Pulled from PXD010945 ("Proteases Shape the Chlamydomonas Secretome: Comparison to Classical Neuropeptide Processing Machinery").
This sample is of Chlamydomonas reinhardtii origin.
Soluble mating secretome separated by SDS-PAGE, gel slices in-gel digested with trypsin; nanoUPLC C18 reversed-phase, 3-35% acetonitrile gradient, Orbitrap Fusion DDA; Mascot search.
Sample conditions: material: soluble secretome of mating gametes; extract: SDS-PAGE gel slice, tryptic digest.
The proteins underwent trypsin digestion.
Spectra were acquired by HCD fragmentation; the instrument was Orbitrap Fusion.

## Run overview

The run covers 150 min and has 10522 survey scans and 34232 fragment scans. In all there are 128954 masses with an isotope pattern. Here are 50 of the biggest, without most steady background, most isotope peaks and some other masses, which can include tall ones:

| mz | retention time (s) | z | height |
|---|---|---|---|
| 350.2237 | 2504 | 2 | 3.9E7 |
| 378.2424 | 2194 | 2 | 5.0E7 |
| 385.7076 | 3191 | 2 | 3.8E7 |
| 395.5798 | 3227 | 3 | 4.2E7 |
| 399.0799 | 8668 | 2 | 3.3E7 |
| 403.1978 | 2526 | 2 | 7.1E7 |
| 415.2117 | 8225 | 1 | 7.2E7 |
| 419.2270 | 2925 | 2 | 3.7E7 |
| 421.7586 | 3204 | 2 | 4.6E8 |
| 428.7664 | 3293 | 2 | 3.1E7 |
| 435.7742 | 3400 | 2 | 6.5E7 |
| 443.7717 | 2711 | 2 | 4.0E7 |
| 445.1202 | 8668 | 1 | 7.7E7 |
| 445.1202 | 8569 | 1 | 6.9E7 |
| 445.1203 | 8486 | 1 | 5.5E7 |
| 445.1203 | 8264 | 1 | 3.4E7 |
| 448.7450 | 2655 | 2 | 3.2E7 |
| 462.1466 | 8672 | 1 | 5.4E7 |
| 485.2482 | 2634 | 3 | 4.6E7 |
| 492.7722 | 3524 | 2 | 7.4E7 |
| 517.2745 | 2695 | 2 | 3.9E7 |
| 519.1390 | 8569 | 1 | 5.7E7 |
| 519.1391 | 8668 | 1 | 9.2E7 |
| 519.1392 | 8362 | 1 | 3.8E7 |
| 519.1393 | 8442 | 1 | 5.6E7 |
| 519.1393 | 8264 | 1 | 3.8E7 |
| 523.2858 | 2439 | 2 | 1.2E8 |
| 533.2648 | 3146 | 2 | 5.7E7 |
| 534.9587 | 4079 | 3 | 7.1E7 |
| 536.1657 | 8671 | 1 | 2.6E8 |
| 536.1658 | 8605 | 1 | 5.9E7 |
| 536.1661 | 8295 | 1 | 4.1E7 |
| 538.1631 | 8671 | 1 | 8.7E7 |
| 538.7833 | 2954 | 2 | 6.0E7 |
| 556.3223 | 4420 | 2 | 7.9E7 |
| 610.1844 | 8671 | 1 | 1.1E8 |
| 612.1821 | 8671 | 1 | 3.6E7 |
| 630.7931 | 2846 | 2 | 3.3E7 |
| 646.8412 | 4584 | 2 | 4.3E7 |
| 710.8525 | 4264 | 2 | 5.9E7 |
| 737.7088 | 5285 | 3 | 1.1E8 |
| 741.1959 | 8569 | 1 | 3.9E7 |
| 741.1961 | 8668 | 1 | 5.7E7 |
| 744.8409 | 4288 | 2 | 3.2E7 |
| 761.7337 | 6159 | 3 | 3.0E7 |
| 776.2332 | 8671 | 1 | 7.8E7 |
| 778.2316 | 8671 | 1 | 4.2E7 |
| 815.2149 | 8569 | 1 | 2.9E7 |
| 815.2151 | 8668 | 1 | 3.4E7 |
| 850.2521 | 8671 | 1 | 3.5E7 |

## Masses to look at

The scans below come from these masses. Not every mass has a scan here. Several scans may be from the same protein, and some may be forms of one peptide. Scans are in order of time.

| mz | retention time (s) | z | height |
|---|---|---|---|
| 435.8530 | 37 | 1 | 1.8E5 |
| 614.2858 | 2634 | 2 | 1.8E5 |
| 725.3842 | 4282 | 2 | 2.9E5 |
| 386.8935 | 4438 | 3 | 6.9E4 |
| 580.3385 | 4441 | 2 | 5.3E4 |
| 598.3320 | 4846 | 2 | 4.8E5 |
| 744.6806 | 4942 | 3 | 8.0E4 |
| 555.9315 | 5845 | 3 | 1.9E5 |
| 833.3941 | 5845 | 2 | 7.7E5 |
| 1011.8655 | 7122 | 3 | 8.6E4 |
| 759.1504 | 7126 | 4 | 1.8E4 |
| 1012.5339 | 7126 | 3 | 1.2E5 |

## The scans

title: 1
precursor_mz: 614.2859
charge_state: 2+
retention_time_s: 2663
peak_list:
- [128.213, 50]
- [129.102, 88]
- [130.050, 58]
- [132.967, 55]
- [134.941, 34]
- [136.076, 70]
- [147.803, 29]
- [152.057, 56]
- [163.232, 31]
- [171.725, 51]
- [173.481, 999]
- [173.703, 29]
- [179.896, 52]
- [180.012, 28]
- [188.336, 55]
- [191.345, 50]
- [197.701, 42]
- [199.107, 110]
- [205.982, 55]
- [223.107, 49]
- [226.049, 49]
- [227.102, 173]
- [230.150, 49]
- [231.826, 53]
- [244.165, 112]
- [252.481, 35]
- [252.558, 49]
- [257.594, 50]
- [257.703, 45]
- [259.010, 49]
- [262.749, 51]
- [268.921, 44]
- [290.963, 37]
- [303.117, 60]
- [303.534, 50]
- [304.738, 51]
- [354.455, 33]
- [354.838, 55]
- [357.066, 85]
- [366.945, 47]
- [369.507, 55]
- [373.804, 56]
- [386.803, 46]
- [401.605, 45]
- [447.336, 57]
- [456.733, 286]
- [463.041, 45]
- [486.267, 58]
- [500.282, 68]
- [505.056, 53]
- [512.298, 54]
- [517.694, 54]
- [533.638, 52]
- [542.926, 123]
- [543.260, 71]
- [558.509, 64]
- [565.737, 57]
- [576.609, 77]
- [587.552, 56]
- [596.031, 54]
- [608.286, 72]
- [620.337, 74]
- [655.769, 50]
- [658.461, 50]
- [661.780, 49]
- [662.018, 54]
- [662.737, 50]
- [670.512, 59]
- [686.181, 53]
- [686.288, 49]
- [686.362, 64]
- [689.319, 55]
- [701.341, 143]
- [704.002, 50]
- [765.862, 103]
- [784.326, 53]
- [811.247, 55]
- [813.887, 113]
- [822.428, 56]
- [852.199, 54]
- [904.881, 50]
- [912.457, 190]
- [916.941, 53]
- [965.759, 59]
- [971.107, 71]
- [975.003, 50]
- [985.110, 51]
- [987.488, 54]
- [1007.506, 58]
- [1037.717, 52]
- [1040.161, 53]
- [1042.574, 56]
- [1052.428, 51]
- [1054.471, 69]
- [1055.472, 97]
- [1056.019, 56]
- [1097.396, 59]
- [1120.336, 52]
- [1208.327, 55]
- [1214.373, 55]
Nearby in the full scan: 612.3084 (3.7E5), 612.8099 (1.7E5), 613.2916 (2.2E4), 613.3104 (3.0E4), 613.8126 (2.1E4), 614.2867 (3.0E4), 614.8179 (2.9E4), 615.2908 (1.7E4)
Top hit: EGEPEWQQPK
How sure: 90%
Competing matches: -
Protein: Uncharacterized protein (CHLRE_04g217934v5, A0A2K3DTH0)
Peak labels:
129.102  y1-H2O
244.165  y2
456.733  y7 2+
500.282  y4
686.362  y5
912.457  y7

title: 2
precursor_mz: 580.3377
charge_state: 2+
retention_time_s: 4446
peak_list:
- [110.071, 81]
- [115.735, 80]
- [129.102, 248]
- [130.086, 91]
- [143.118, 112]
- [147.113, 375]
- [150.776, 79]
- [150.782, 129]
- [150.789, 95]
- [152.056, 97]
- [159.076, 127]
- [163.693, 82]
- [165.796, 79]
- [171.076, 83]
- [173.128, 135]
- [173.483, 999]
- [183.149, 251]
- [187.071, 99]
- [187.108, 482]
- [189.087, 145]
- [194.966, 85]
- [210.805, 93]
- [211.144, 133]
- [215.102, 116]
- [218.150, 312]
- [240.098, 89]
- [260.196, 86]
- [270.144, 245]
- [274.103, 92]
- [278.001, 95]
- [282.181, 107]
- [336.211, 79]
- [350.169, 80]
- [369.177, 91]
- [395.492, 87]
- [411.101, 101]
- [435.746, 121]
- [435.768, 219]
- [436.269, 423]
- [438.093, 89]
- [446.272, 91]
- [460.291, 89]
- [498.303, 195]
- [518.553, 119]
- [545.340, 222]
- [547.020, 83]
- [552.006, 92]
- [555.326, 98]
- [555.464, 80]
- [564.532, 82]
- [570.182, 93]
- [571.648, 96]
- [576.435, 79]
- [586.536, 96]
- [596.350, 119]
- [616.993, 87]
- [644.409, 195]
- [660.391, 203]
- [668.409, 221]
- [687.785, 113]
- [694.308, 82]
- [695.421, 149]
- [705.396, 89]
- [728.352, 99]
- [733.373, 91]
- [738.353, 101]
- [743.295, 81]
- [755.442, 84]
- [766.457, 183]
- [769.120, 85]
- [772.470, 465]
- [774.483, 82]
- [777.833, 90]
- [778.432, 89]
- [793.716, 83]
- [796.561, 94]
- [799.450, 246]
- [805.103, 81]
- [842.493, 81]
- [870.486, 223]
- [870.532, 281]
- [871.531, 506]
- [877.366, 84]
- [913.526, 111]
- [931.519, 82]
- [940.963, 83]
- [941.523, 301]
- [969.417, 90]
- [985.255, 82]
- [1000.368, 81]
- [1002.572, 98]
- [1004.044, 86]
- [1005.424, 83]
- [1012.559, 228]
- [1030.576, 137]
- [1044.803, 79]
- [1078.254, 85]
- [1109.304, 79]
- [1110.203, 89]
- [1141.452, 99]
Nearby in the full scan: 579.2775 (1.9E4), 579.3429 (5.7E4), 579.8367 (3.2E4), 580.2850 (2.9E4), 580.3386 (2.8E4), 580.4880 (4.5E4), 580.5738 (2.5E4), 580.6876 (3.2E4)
Top hit: RLIDGIMAAAK as its M+1 isotope
How sure: 99%
Competing matches: -
Protein: Glutamate-1-semialdehyde 2,1-aminomutase, chloroplastic (GSA, Q39566)
Peak labels:
129.102  y1-H2O
130.086  y1-NH3
147.113  y1
218.150  y2
435.746  b8 2+
498.303  b4
555.326  b5
668.409  b6
799.450  b7
842.493  a8
870.486  b8
913.526  a9
941.523  b9
1002.572  y10
1012.559  b10

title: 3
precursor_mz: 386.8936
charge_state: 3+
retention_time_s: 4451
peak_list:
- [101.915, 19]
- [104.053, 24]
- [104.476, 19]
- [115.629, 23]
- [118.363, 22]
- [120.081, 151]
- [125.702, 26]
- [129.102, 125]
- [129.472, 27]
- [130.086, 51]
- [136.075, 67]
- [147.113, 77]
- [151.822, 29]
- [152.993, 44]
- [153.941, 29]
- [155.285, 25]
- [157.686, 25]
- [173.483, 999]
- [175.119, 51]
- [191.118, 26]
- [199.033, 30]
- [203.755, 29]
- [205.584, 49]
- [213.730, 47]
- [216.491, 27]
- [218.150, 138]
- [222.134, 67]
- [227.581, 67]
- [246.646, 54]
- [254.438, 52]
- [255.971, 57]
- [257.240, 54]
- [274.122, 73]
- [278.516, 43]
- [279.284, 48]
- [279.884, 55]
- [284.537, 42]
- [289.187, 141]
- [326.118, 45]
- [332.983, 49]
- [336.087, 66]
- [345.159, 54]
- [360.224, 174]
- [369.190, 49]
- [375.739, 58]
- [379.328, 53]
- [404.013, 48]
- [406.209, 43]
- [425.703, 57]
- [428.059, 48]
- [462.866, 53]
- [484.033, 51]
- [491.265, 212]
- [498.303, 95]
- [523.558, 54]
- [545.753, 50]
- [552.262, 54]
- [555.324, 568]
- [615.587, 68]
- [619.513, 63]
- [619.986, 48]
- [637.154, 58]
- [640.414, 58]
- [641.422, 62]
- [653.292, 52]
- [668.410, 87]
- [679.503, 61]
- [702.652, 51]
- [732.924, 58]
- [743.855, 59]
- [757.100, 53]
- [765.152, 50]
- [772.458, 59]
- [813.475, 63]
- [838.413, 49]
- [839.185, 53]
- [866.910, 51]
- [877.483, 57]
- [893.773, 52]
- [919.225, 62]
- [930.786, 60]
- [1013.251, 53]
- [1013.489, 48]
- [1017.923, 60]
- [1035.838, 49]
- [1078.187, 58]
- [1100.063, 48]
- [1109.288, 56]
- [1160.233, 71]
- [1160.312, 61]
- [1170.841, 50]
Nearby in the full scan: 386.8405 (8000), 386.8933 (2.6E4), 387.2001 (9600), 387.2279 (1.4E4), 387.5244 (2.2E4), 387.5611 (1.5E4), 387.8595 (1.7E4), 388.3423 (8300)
Top hit: RLIDGIMAAAK
How sure: 99%
Competing matches: -
Protein: Glutamate-1-semialdehyde 2,1-aminomutase, chloroplastic (GSA, Q39566)
Peak labels:
104.053  imm M
129.102  y1-H2O
130.086  y1-NH3
147.113  y1
218.150  y2
274.122  internal-MAA
289.187  y3
345.159  internal-MAAA
360.224  y4
491.265  y5
498.303  b4
555.324  b5
640.414  a6
668.410  b6

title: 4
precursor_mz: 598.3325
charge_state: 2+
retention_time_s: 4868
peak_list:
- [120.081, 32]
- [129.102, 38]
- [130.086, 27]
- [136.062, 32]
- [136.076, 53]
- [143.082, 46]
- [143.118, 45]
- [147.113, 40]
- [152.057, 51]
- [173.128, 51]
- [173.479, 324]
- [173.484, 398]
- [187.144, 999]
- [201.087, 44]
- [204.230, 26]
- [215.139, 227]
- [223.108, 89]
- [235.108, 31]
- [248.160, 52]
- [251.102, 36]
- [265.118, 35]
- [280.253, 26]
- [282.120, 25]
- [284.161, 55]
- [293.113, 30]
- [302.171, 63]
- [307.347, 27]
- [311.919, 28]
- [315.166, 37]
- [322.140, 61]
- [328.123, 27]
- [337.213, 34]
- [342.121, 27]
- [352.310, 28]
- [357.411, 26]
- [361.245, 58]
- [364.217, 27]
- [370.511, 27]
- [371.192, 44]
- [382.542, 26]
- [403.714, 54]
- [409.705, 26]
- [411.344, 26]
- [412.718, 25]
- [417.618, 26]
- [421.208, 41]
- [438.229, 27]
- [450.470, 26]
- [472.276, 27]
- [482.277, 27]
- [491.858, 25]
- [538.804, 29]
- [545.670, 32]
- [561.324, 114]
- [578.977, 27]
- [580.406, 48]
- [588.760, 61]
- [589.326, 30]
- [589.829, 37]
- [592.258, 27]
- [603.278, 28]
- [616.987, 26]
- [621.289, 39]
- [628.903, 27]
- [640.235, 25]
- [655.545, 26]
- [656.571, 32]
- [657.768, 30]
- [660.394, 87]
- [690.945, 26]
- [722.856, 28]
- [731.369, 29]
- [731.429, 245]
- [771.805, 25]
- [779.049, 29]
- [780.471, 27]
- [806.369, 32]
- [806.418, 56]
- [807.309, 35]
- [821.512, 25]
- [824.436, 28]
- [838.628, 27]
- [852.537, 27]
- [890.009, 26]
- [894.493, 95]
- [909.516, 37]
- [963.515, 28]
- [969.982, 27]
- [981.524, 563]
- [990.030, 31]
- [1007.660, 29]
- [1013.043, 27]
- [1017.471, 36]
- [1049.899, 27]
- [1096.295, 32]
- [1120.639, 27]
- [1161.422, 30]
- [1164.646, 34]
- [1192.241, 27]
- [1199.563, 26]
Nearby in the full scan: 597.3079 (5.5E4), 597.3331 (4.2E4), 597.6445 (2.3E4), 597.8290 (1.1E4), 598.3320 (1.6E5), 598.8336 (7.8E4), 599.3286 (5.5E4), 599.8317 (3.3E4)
Top hit: TLSYAVAELTK
How sure: 99%
Competing matches: -
Protein: Uncharacterized protein (CHLRE_04g217934v5, A0A2K3DTH0)
Peak labels:
129.102  y1-H2O
130.086  y1-NH3
136.076  imm Y
147.113  y1
187.144  a2
201.087  internal-AE
215.139  b2
223.108  internal-SY-CO
235.108  internal-YA
248.160  y2
251.102  internal-SY
284.161  b3-H2O
302.171  b3
322.140  internal-SYA
361.245  y3
371.192  internal-AVAE
421.208  internal-SYAV
472.276  y4-H2O
538.804  y10-H2O 2+
561.324  y5
589.326  precursor-H2O 2+
589.829  precursor-H2O 2+ isotope
660.394  y6
731.429  y7
894.493  y8
963.515  y9-H2O
981.524  y9

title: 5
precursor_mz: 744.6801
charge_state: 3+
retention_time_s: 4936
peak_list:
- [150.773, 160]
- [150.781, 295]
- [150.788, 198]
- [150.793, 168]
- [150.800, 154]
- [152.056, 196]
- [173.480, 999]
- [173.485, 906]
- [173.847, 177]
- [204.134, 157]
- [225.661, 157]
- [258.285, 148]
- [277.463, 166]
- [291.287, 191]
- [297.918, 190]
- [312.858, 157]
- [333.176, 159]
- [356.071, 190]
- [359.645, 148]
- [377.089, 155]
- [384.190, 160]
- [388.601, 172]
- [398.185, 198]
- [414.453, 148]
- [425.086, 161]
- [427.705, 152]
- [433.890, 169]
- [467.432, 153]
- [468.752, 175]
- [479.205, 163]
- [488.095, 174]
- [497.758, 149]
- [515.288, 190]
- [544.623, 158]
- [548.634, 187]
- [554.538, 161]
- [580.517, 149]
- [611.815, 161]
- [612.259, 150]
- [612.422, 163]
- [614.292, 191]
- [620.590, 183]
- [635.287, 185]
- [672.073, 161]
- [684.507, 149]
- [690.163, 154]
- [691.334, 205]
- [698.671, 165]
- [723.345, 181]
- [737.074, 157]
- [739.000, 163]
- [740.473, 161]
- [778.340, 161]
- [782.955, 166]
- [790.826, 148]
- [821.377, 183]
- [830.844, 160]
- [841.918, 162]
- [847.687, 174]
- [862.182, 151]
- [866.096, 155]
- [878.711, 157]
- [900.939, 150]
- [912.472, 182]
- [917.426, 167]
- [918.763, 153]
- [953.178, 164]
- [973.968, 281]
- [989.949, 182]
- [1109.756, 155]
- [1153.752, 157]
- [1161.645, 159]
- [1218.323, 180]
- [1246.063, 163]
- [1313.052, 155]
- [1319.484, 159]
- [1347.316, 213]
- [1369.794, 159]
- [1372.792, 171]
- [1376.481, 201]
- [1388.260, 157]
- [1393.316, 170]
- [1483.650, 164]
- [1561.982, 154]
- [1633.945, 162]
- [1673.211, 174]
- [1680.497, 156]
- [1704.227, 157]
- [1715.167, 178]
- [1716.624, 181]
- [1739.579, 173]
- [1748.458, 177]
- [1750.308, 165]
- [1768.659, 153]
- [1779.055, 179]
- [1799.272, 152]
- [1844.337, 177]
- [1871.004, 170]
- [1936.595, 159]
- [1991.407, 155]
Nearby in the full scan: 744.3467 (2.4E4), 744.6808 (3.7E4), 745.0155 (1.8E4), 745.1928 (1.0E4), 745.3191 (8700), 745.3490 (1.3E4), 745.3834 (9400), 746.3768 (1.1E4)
Top hit: M[Oxidation]HISYNEIHQAIADC[Carbamidomethyl]VEGK as its M+1 isotope
How sure: 55%
Competing matches: something unlisted, probability 45%
Protein: Uncharacterized protein (CHLRE_04g217934v5, A0A2K3DTH0), if the peptide is right
Peak labels:
204.134  y2
333.176  y3
398.185  b3
614.292  y11 2+
635.287  b10 2+
778.340  y7
917.426  y16 2+
973.968  y17 2+

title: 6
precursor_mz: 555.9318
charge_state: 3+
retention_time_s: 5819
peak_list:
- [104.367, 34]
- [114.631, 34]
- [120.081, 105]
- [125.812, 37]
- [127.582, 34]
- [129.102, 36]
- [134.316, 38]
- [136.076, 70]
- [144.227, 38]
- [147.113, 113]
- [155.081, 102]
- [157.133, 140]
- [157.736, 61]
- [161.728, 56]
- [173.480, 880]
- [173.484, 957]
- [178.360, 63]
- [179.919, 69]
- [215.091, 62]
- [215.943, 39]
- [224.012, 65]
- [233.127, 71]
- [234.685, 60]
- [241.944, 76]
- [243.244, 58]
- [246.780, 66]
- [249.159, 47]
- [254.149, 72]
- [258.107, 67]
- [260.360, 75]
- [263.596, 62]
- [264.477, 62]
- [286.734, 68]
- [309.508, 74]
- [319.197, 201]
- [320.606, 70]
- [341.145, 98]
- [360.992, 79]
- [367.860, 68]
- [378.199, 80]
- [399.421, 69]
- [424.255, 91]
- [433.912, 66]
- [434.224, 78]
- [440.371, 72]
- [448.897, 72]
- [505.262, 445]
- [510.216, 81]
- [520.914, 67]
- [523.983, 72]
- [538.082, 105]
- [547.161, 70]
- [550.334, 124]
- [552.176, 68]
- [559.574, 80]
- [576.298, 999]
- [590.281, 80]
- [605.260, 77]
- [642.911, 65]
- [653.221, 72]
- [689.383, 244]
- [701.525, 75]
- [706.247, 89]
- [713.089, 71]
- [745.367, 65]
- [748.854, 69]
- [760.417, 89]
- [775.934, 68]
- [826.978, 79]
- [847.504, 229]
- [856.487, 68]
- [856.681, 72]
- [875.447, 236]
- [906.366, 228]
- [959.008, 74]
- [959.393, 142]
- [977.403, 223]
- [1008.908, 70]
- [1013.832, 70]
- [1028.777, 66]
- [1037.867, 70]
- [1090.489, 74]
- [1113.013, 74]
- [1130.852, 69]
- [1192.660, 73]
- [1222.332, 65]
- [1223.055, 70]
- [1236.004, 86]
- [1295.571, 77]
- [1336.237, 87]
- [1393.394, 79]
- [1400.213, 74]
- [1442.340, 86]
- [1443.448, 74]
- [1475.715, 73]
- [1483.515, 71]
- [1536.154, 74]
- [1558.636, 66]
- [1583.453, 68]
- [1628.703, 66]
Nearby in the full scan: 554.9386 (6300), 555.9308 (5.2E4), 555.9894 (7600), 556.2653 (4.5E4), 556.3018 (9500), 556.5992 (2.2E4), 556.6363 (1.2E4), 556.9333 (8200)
Top hit: GPVTC[Carbamidomethyl]FEDALAADTAK
How sure: 99%
Competing matches: -
Protein: Glutamate-1-semialdehyde 2,1-aminomutase, chloroplastic (GSA, Q39566)
Peak labels:
120.081  imm F
129.102  y1-H2O
147.113  y1
155.081  b2
254.149  b3
258.107  internal-AAD
319.197  y3
434.224  y4
505.262  y5
552.176  internal-C[Carbamidomethyl]FED
576.298  y6
689.383  y7
760.417  y8
875.447  y9
906.366  b8
959.393  b9-H2O
977.403  b9
1090.489  b10

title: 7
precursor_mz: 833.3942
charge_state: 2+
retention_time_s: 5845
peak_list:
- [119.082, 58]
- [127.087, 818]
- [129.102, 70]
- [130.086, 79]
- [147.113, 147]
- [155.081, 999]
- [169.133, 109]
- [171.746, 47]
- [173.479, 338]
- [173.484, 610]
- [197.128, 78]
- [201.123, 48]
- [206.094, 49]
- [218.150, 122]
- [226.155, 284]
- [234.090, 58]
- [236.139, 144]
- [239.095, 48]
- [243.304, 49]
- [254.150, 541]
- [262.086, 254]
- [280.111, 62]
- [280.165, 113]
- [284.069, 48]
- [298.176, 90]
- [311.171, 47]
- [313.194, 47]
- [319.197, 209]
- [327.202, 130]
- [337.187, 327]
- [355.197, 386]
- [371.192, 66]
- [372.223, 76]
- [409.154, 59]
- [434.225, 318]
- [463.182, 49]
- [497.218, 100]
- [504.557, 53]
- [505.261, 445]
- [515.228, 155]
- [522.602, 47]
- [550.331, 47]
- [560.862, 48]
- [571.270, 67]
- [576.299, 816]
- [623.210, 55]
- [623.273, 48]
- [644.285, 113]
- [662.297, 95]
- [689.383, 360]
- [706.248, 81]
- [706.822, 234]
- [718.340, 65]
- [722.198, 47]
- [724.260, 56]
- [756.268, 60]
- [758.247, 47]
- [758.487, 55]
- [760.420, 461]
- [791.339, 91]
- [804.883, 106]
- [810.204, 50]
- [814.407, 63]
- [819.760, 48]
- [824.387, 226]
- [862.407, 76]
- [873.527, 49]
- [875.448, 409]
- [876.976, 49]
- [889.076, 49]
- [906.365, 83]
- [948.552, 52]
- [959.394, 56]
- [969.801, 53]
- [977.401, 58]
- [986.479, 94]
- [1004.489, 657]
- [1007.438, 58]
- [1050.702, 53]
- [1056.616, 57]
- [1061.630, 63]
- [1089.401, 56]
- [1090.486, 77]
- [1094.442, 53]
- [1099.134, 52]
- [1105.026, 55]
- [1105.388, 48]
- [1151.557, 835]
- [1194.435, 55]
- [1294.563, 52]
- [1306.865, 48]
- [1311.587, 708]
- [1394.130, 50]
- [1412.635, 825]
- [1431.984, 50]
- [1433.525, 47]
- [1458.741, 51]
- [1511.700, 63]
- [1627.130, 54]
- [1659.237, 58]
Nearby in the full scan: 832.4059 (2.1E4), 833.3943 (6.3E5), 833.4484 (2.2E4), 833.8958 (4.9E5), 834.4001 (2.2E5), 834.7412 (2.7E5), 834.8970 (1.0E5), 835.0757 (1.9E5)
The same neutral mass as scan 6, at another charge and at about the same time. Shared peaks include scan 6's y1, y3, y4, y5, y6, y7, y8 and y9.
Top hit: GPVTC[Carbamidomethyl]FEDALAADTAK
How sure: 99%
Competing matches: -
Protein: Glutamate-1-semialdehyde 2,1-aminomutase, chloroplastic (GSA, Q39566)
Peak labels:
127.087  a2
129.102  y1-H2O
130.086  y1-NH3
147.113  y1
155.081  b2
169.133  internal-PV-CO
197.128  internal-PV
201.123  y2-NH3
218.150  y2
226.155  a3
234.090  internal-TC[Carbamidomethyl]-CO
236.139  b3-H2O
254.150  b3
262.086  internal-TC[Carbamidomethyl]
280.165  internal-PVT-H2O
298.176  internal-PVT
319.197  y3
327.202  a4
337.187  b4-H2O
355.197  b4
371.192  internal-DALA
409.154  internal-TC[Carbamidomethyl]F
434.225  y4
463.182  internal-FEDA
497.218  b5-H2O
505.261  y5
515.228  b5
576.299  y6
644.285  b6-H2O
662.297  b6
689.383  y7
706.822  y13 2+
760.420  y8
791.339  b7
804.883  y15 2+
824.387  precursor-H2O 2+
875.448  y9
906.365  b8
959.394  b9-H2O
977.401  b9
986.479  y10-H2O
1004.489  y10
1090.486  b10
1151.557  y11
1294.563  y12-NH3
1311.587  y12
1412.635  y13
1511.700  y14
Another precursor seems to contribute: SM[Oxidation]GEALITPTVIYVR, charge 2, m/z 833.45; its peaks: y4 550.331, b7 718.340, y8 948.552, y9 1061.630

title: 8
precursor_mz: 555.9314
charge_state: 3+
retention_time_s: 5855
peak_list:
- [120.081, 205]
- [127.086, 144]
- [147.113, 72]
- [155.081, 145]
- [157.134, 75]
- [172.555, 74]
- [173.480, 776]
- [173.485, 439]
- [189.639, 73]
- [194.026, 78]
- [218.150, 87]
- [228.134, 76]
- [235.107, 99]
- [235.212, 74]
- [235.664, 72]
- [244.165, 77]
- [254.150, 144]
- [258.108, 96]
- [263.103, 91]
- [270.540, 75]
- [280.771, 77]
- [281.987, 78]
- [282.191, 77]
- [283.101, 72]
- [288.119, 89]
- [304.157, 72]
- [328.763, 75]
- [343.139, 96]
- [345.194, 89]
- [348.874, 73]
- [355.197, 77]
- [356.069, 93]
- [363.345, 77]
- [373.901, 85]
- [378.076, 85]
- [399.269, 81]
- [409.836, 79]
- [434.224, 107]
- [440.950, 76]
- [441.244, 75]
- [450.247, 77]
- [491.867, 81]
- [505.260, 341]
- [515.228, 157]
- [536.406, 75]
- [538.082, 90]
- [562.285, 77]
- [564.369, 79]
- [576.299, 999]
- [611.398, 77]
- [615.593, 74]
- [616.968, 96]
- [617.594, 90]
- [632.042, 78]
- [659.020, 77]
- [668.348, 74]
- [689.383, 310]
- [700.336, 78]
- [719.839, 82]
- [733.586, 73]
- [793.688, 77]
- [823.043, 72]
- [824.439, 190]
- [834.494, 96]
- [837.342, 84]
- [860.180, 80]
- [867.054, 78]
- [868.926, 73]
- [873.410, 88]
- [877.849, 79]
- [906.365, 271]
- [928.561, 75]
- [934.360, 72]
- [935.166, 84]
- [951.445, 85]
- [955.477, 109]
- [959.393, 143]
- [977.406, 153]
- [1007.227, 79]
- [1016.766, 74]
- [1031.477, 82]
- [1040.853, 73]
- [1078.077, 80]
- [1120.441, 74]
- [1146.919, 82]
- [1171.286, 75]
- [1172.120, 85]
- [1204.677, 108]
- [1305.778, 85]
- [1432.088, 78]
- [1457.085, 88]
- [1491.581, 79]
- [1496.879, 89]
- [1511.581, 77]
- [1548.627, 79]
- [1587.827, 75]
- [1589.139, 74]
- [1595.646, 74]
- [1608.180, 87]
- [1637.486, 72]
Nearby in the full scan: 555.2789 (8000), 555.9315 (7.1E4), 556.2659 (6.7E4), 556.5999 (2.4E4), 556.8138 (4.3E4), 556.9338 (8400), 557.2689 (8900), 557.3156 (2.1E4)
Same precursor as scan 6. Shared peaks include that scan's b3, b8, b9, y1, y4, y5, y6 and y7.
Top hit: GPVTC[Carbamidomethyl]FEDALAADTAK
How sure: 99%
Competing matches: -
Protein: Glutamate-1-semialdehyde 2,1-aminomutase, chloroplastic (GSA, Q39566)
Peak labels:
120.081  imm F
127.086  a2
147.113  y1
155.081  b2
218.150  y2
254.150  b3
258.108  internal-AAD
288.119  internal-ADT
345.194  y7 2+
355.197  b4
434.224  y4
505.260  y5
515.228  b5
576.299  y6
689.383  y7
906.365  b8
959.393  b9-H2O
977.406  b9

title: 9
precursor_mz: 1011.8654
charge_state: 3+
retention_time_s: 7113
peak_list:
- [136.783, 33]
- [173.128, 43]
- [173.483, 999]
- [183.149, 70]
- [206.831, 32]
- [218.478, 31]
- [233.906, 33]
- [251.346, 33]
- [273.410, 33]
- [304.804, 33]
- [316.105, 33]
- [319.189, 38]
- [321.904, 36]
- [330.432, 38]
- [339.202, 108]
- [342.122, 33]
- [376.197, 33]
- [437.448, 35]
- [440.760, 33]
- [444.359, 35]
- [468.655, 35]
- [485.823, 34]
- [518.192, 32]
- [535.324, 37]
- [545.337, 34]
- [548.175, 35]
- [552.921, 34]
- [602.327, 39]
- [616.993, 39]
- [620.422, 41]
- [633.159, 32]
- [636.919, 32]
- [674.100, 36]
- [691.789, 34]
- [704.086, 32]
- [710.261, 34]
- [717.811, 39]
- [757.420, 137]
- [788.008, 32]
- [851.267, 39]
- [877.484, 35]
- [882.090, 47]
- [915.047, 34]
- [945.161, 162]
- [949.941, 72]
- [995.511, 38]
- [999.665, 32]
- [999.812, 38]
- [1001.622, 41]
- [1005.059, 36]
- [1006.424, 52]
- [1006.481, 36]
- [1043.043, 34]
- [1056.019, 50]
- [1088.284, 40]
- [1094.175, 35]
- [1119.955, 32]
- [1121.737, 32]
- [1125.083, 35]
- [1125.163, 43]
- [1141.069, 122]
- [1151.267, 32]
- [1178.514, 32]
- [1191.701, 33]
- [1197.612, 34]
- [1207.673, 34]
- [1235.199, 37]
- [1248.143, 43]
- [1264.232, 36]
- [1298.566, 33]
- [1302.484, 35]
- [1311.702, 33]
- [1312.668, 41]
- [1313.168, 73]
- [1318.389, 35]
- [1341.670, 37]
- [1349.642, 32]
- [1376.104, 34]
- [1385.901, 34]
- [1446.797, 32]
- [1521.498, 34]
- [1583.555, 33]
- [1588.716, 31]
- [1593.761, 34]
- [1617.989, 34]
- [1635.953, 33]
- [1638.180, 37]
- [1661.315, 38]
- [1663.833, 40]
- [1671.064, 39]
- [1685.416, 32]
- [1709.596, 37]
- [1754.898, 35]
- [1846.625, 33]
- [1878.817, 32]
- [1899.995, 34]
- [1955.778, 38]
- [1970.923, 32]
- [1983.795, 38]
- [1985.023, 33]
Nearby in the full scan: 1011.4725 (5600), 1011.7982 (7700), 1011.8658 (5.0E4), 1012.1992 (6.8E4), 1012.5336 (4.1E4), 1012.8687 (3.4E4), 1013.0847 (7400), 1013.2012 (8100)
Top hit: SLPIQTIGLVLYDDNLDKYDPDTAVVR
How sure: 90%
Competing matches: -
Protein: Uncharacterized protein (CHLRE_04g217934v5, A0A2K3DTH0)
Peak labels:
173.128  a2
545.337  y5
757.420  y7
945.161  y25 3+
949.941  y16 2+
1006.481  y17 2+
1056.019  y18 2+
1141.069  y20 2+
1197.612  y21 2+
1248.143  y22 2+

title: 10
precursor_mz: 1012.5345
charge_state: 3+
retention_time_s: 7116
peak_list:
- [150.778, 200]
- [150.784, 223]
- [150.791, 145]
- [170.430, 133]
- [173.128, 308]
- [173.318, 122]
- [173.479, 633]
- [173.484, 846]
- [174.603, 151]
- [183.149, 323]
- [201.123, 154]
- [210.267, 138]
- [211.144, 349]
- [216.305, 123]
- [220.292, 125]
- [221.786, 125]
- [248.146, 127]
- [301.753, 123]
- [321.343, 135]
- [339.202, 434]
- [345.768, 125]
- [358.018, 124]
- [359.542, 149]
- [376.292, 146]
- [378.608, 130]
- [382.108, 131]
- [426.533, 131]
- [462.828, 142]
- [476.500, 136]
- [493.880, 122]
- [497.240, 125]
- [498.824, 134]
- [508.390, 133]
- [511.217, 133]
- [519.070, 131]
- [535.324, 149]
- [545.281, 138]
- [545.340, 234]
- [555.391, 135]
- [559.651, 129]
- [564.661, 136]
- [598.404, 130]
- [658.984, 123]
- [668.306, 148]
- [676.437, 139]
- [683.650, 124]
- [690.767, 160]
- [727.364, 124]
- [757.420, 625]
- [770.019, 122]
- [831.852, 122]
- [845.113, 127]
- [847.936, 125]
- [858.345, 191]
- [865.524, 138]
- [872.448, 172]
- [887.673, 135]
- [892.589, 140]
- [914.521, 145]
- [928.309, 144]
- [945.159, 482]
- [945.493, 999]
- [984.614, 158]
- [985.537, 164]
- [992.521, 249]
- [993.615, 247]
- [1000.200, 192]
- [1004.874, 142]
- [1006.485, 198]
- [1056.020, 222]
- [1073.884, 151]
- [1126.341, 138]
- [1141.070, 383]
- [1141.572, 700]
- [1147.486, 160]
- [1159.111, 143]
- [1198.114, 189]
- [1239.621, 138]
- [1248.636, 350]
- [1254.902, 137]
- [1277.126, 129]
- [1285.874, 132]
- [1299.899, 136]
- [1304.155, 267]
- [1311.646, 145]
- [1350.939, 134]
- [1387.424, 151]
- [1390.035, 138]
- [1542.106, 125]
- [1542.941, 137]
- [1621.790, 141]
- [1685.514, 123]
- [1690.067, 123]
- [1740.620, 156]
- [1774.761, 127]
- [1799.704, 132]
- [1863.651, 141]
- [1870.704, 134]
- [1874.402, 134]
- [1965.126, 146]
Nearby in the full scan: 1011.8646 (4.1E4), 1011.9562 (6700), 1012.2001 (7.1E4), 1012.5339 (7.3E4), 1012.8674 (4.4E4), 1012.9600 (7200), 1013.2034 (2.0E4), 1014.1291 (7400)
Top hit: SLPIQTIGLVLYDDNLDKYDPDTAVVR as its M+2 isotope
How sure: 85%
Competing matches: something unlisted, probability 15%
Protein: Uncharacterized protein (CHLRE_04g217934v5, A0A2K3DTH0)
Peak labels:
173.128  a2
201.123  b2
545.340  y5
757.420  y7
872.448  y8
945.159  y25 3+
945.493  y25 3+ isotope
1006.485  y17 2+
1056.020  y18 2+
1141.070  y20 2+
1141.572  y20 2+ isotope
1239.621  y22-NH3 2+

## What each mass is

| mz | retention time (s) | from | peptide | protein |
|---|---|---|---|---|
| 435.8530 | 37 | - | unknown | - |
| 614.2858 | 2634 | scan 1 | EGEPEWQQPK | Uncharacterized protein (A0A2K3DTH0) |
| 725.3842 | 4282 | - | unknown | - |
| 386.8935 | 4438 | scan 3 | RLIDGIMAAAK | GSA |
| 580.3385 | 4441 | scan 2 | RLIDGIMAAAK as its M+1 isotope | GSA |
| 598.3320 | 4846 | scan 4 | TLSYAVAELTK | Uncharacterized protein (A0A2K3DTH0) |
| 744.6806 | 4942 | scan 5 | M[Oxidation]HISYNEIHQAIADC[Carbamidomethyl]VEGK as its M+1 isotope (uncertain) | Uncharacterized protein (A0A2K3DTH0), if the peptide is right |
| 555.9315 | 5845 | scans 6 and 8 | GPVTC[Carbamidomethyl]FEDALAADTAK | GSA |
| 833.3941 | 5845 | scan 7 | GPVTC[Carbamidomethyl]FEDALAADTAK | GSA |
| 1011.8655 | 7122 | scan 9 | SLPIQTIGLVLYDDNLDKYDPDTAVVR | Uncharacterized protein (A0A2K3DTH0) |
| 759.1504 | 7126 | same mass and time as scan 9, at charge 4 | SLPIQTIGLVLYDDNLDKYDPDTAVVR | Uncharacterized protein (A0A2K3DTH0) |
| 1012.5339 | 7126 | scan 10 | SLPIQTIGLVLYDDNLDKYDPDTAVVR as its M+2 isotope | Uncharacterized protein (A0A2K3DTH0) |

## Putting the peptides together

- Scans 1, 4, 9 and 10: 3 peptides of Uncharacterized protein (CHLRE_04g217934v5, A0A2K3DTH0). These scans cover residues 55-81, 115-125 and 140-149 of its 221 residues. Scan 5 may belong here too.
- Scans 2, 3, 6, 7 and 8: 2 peptides of Glutamate-1-semialdehyde 2,1-aminomutase, chloroplastic (GSA, Q39566). These scans cover residues 368-378 and 400-415 of its 463 residues.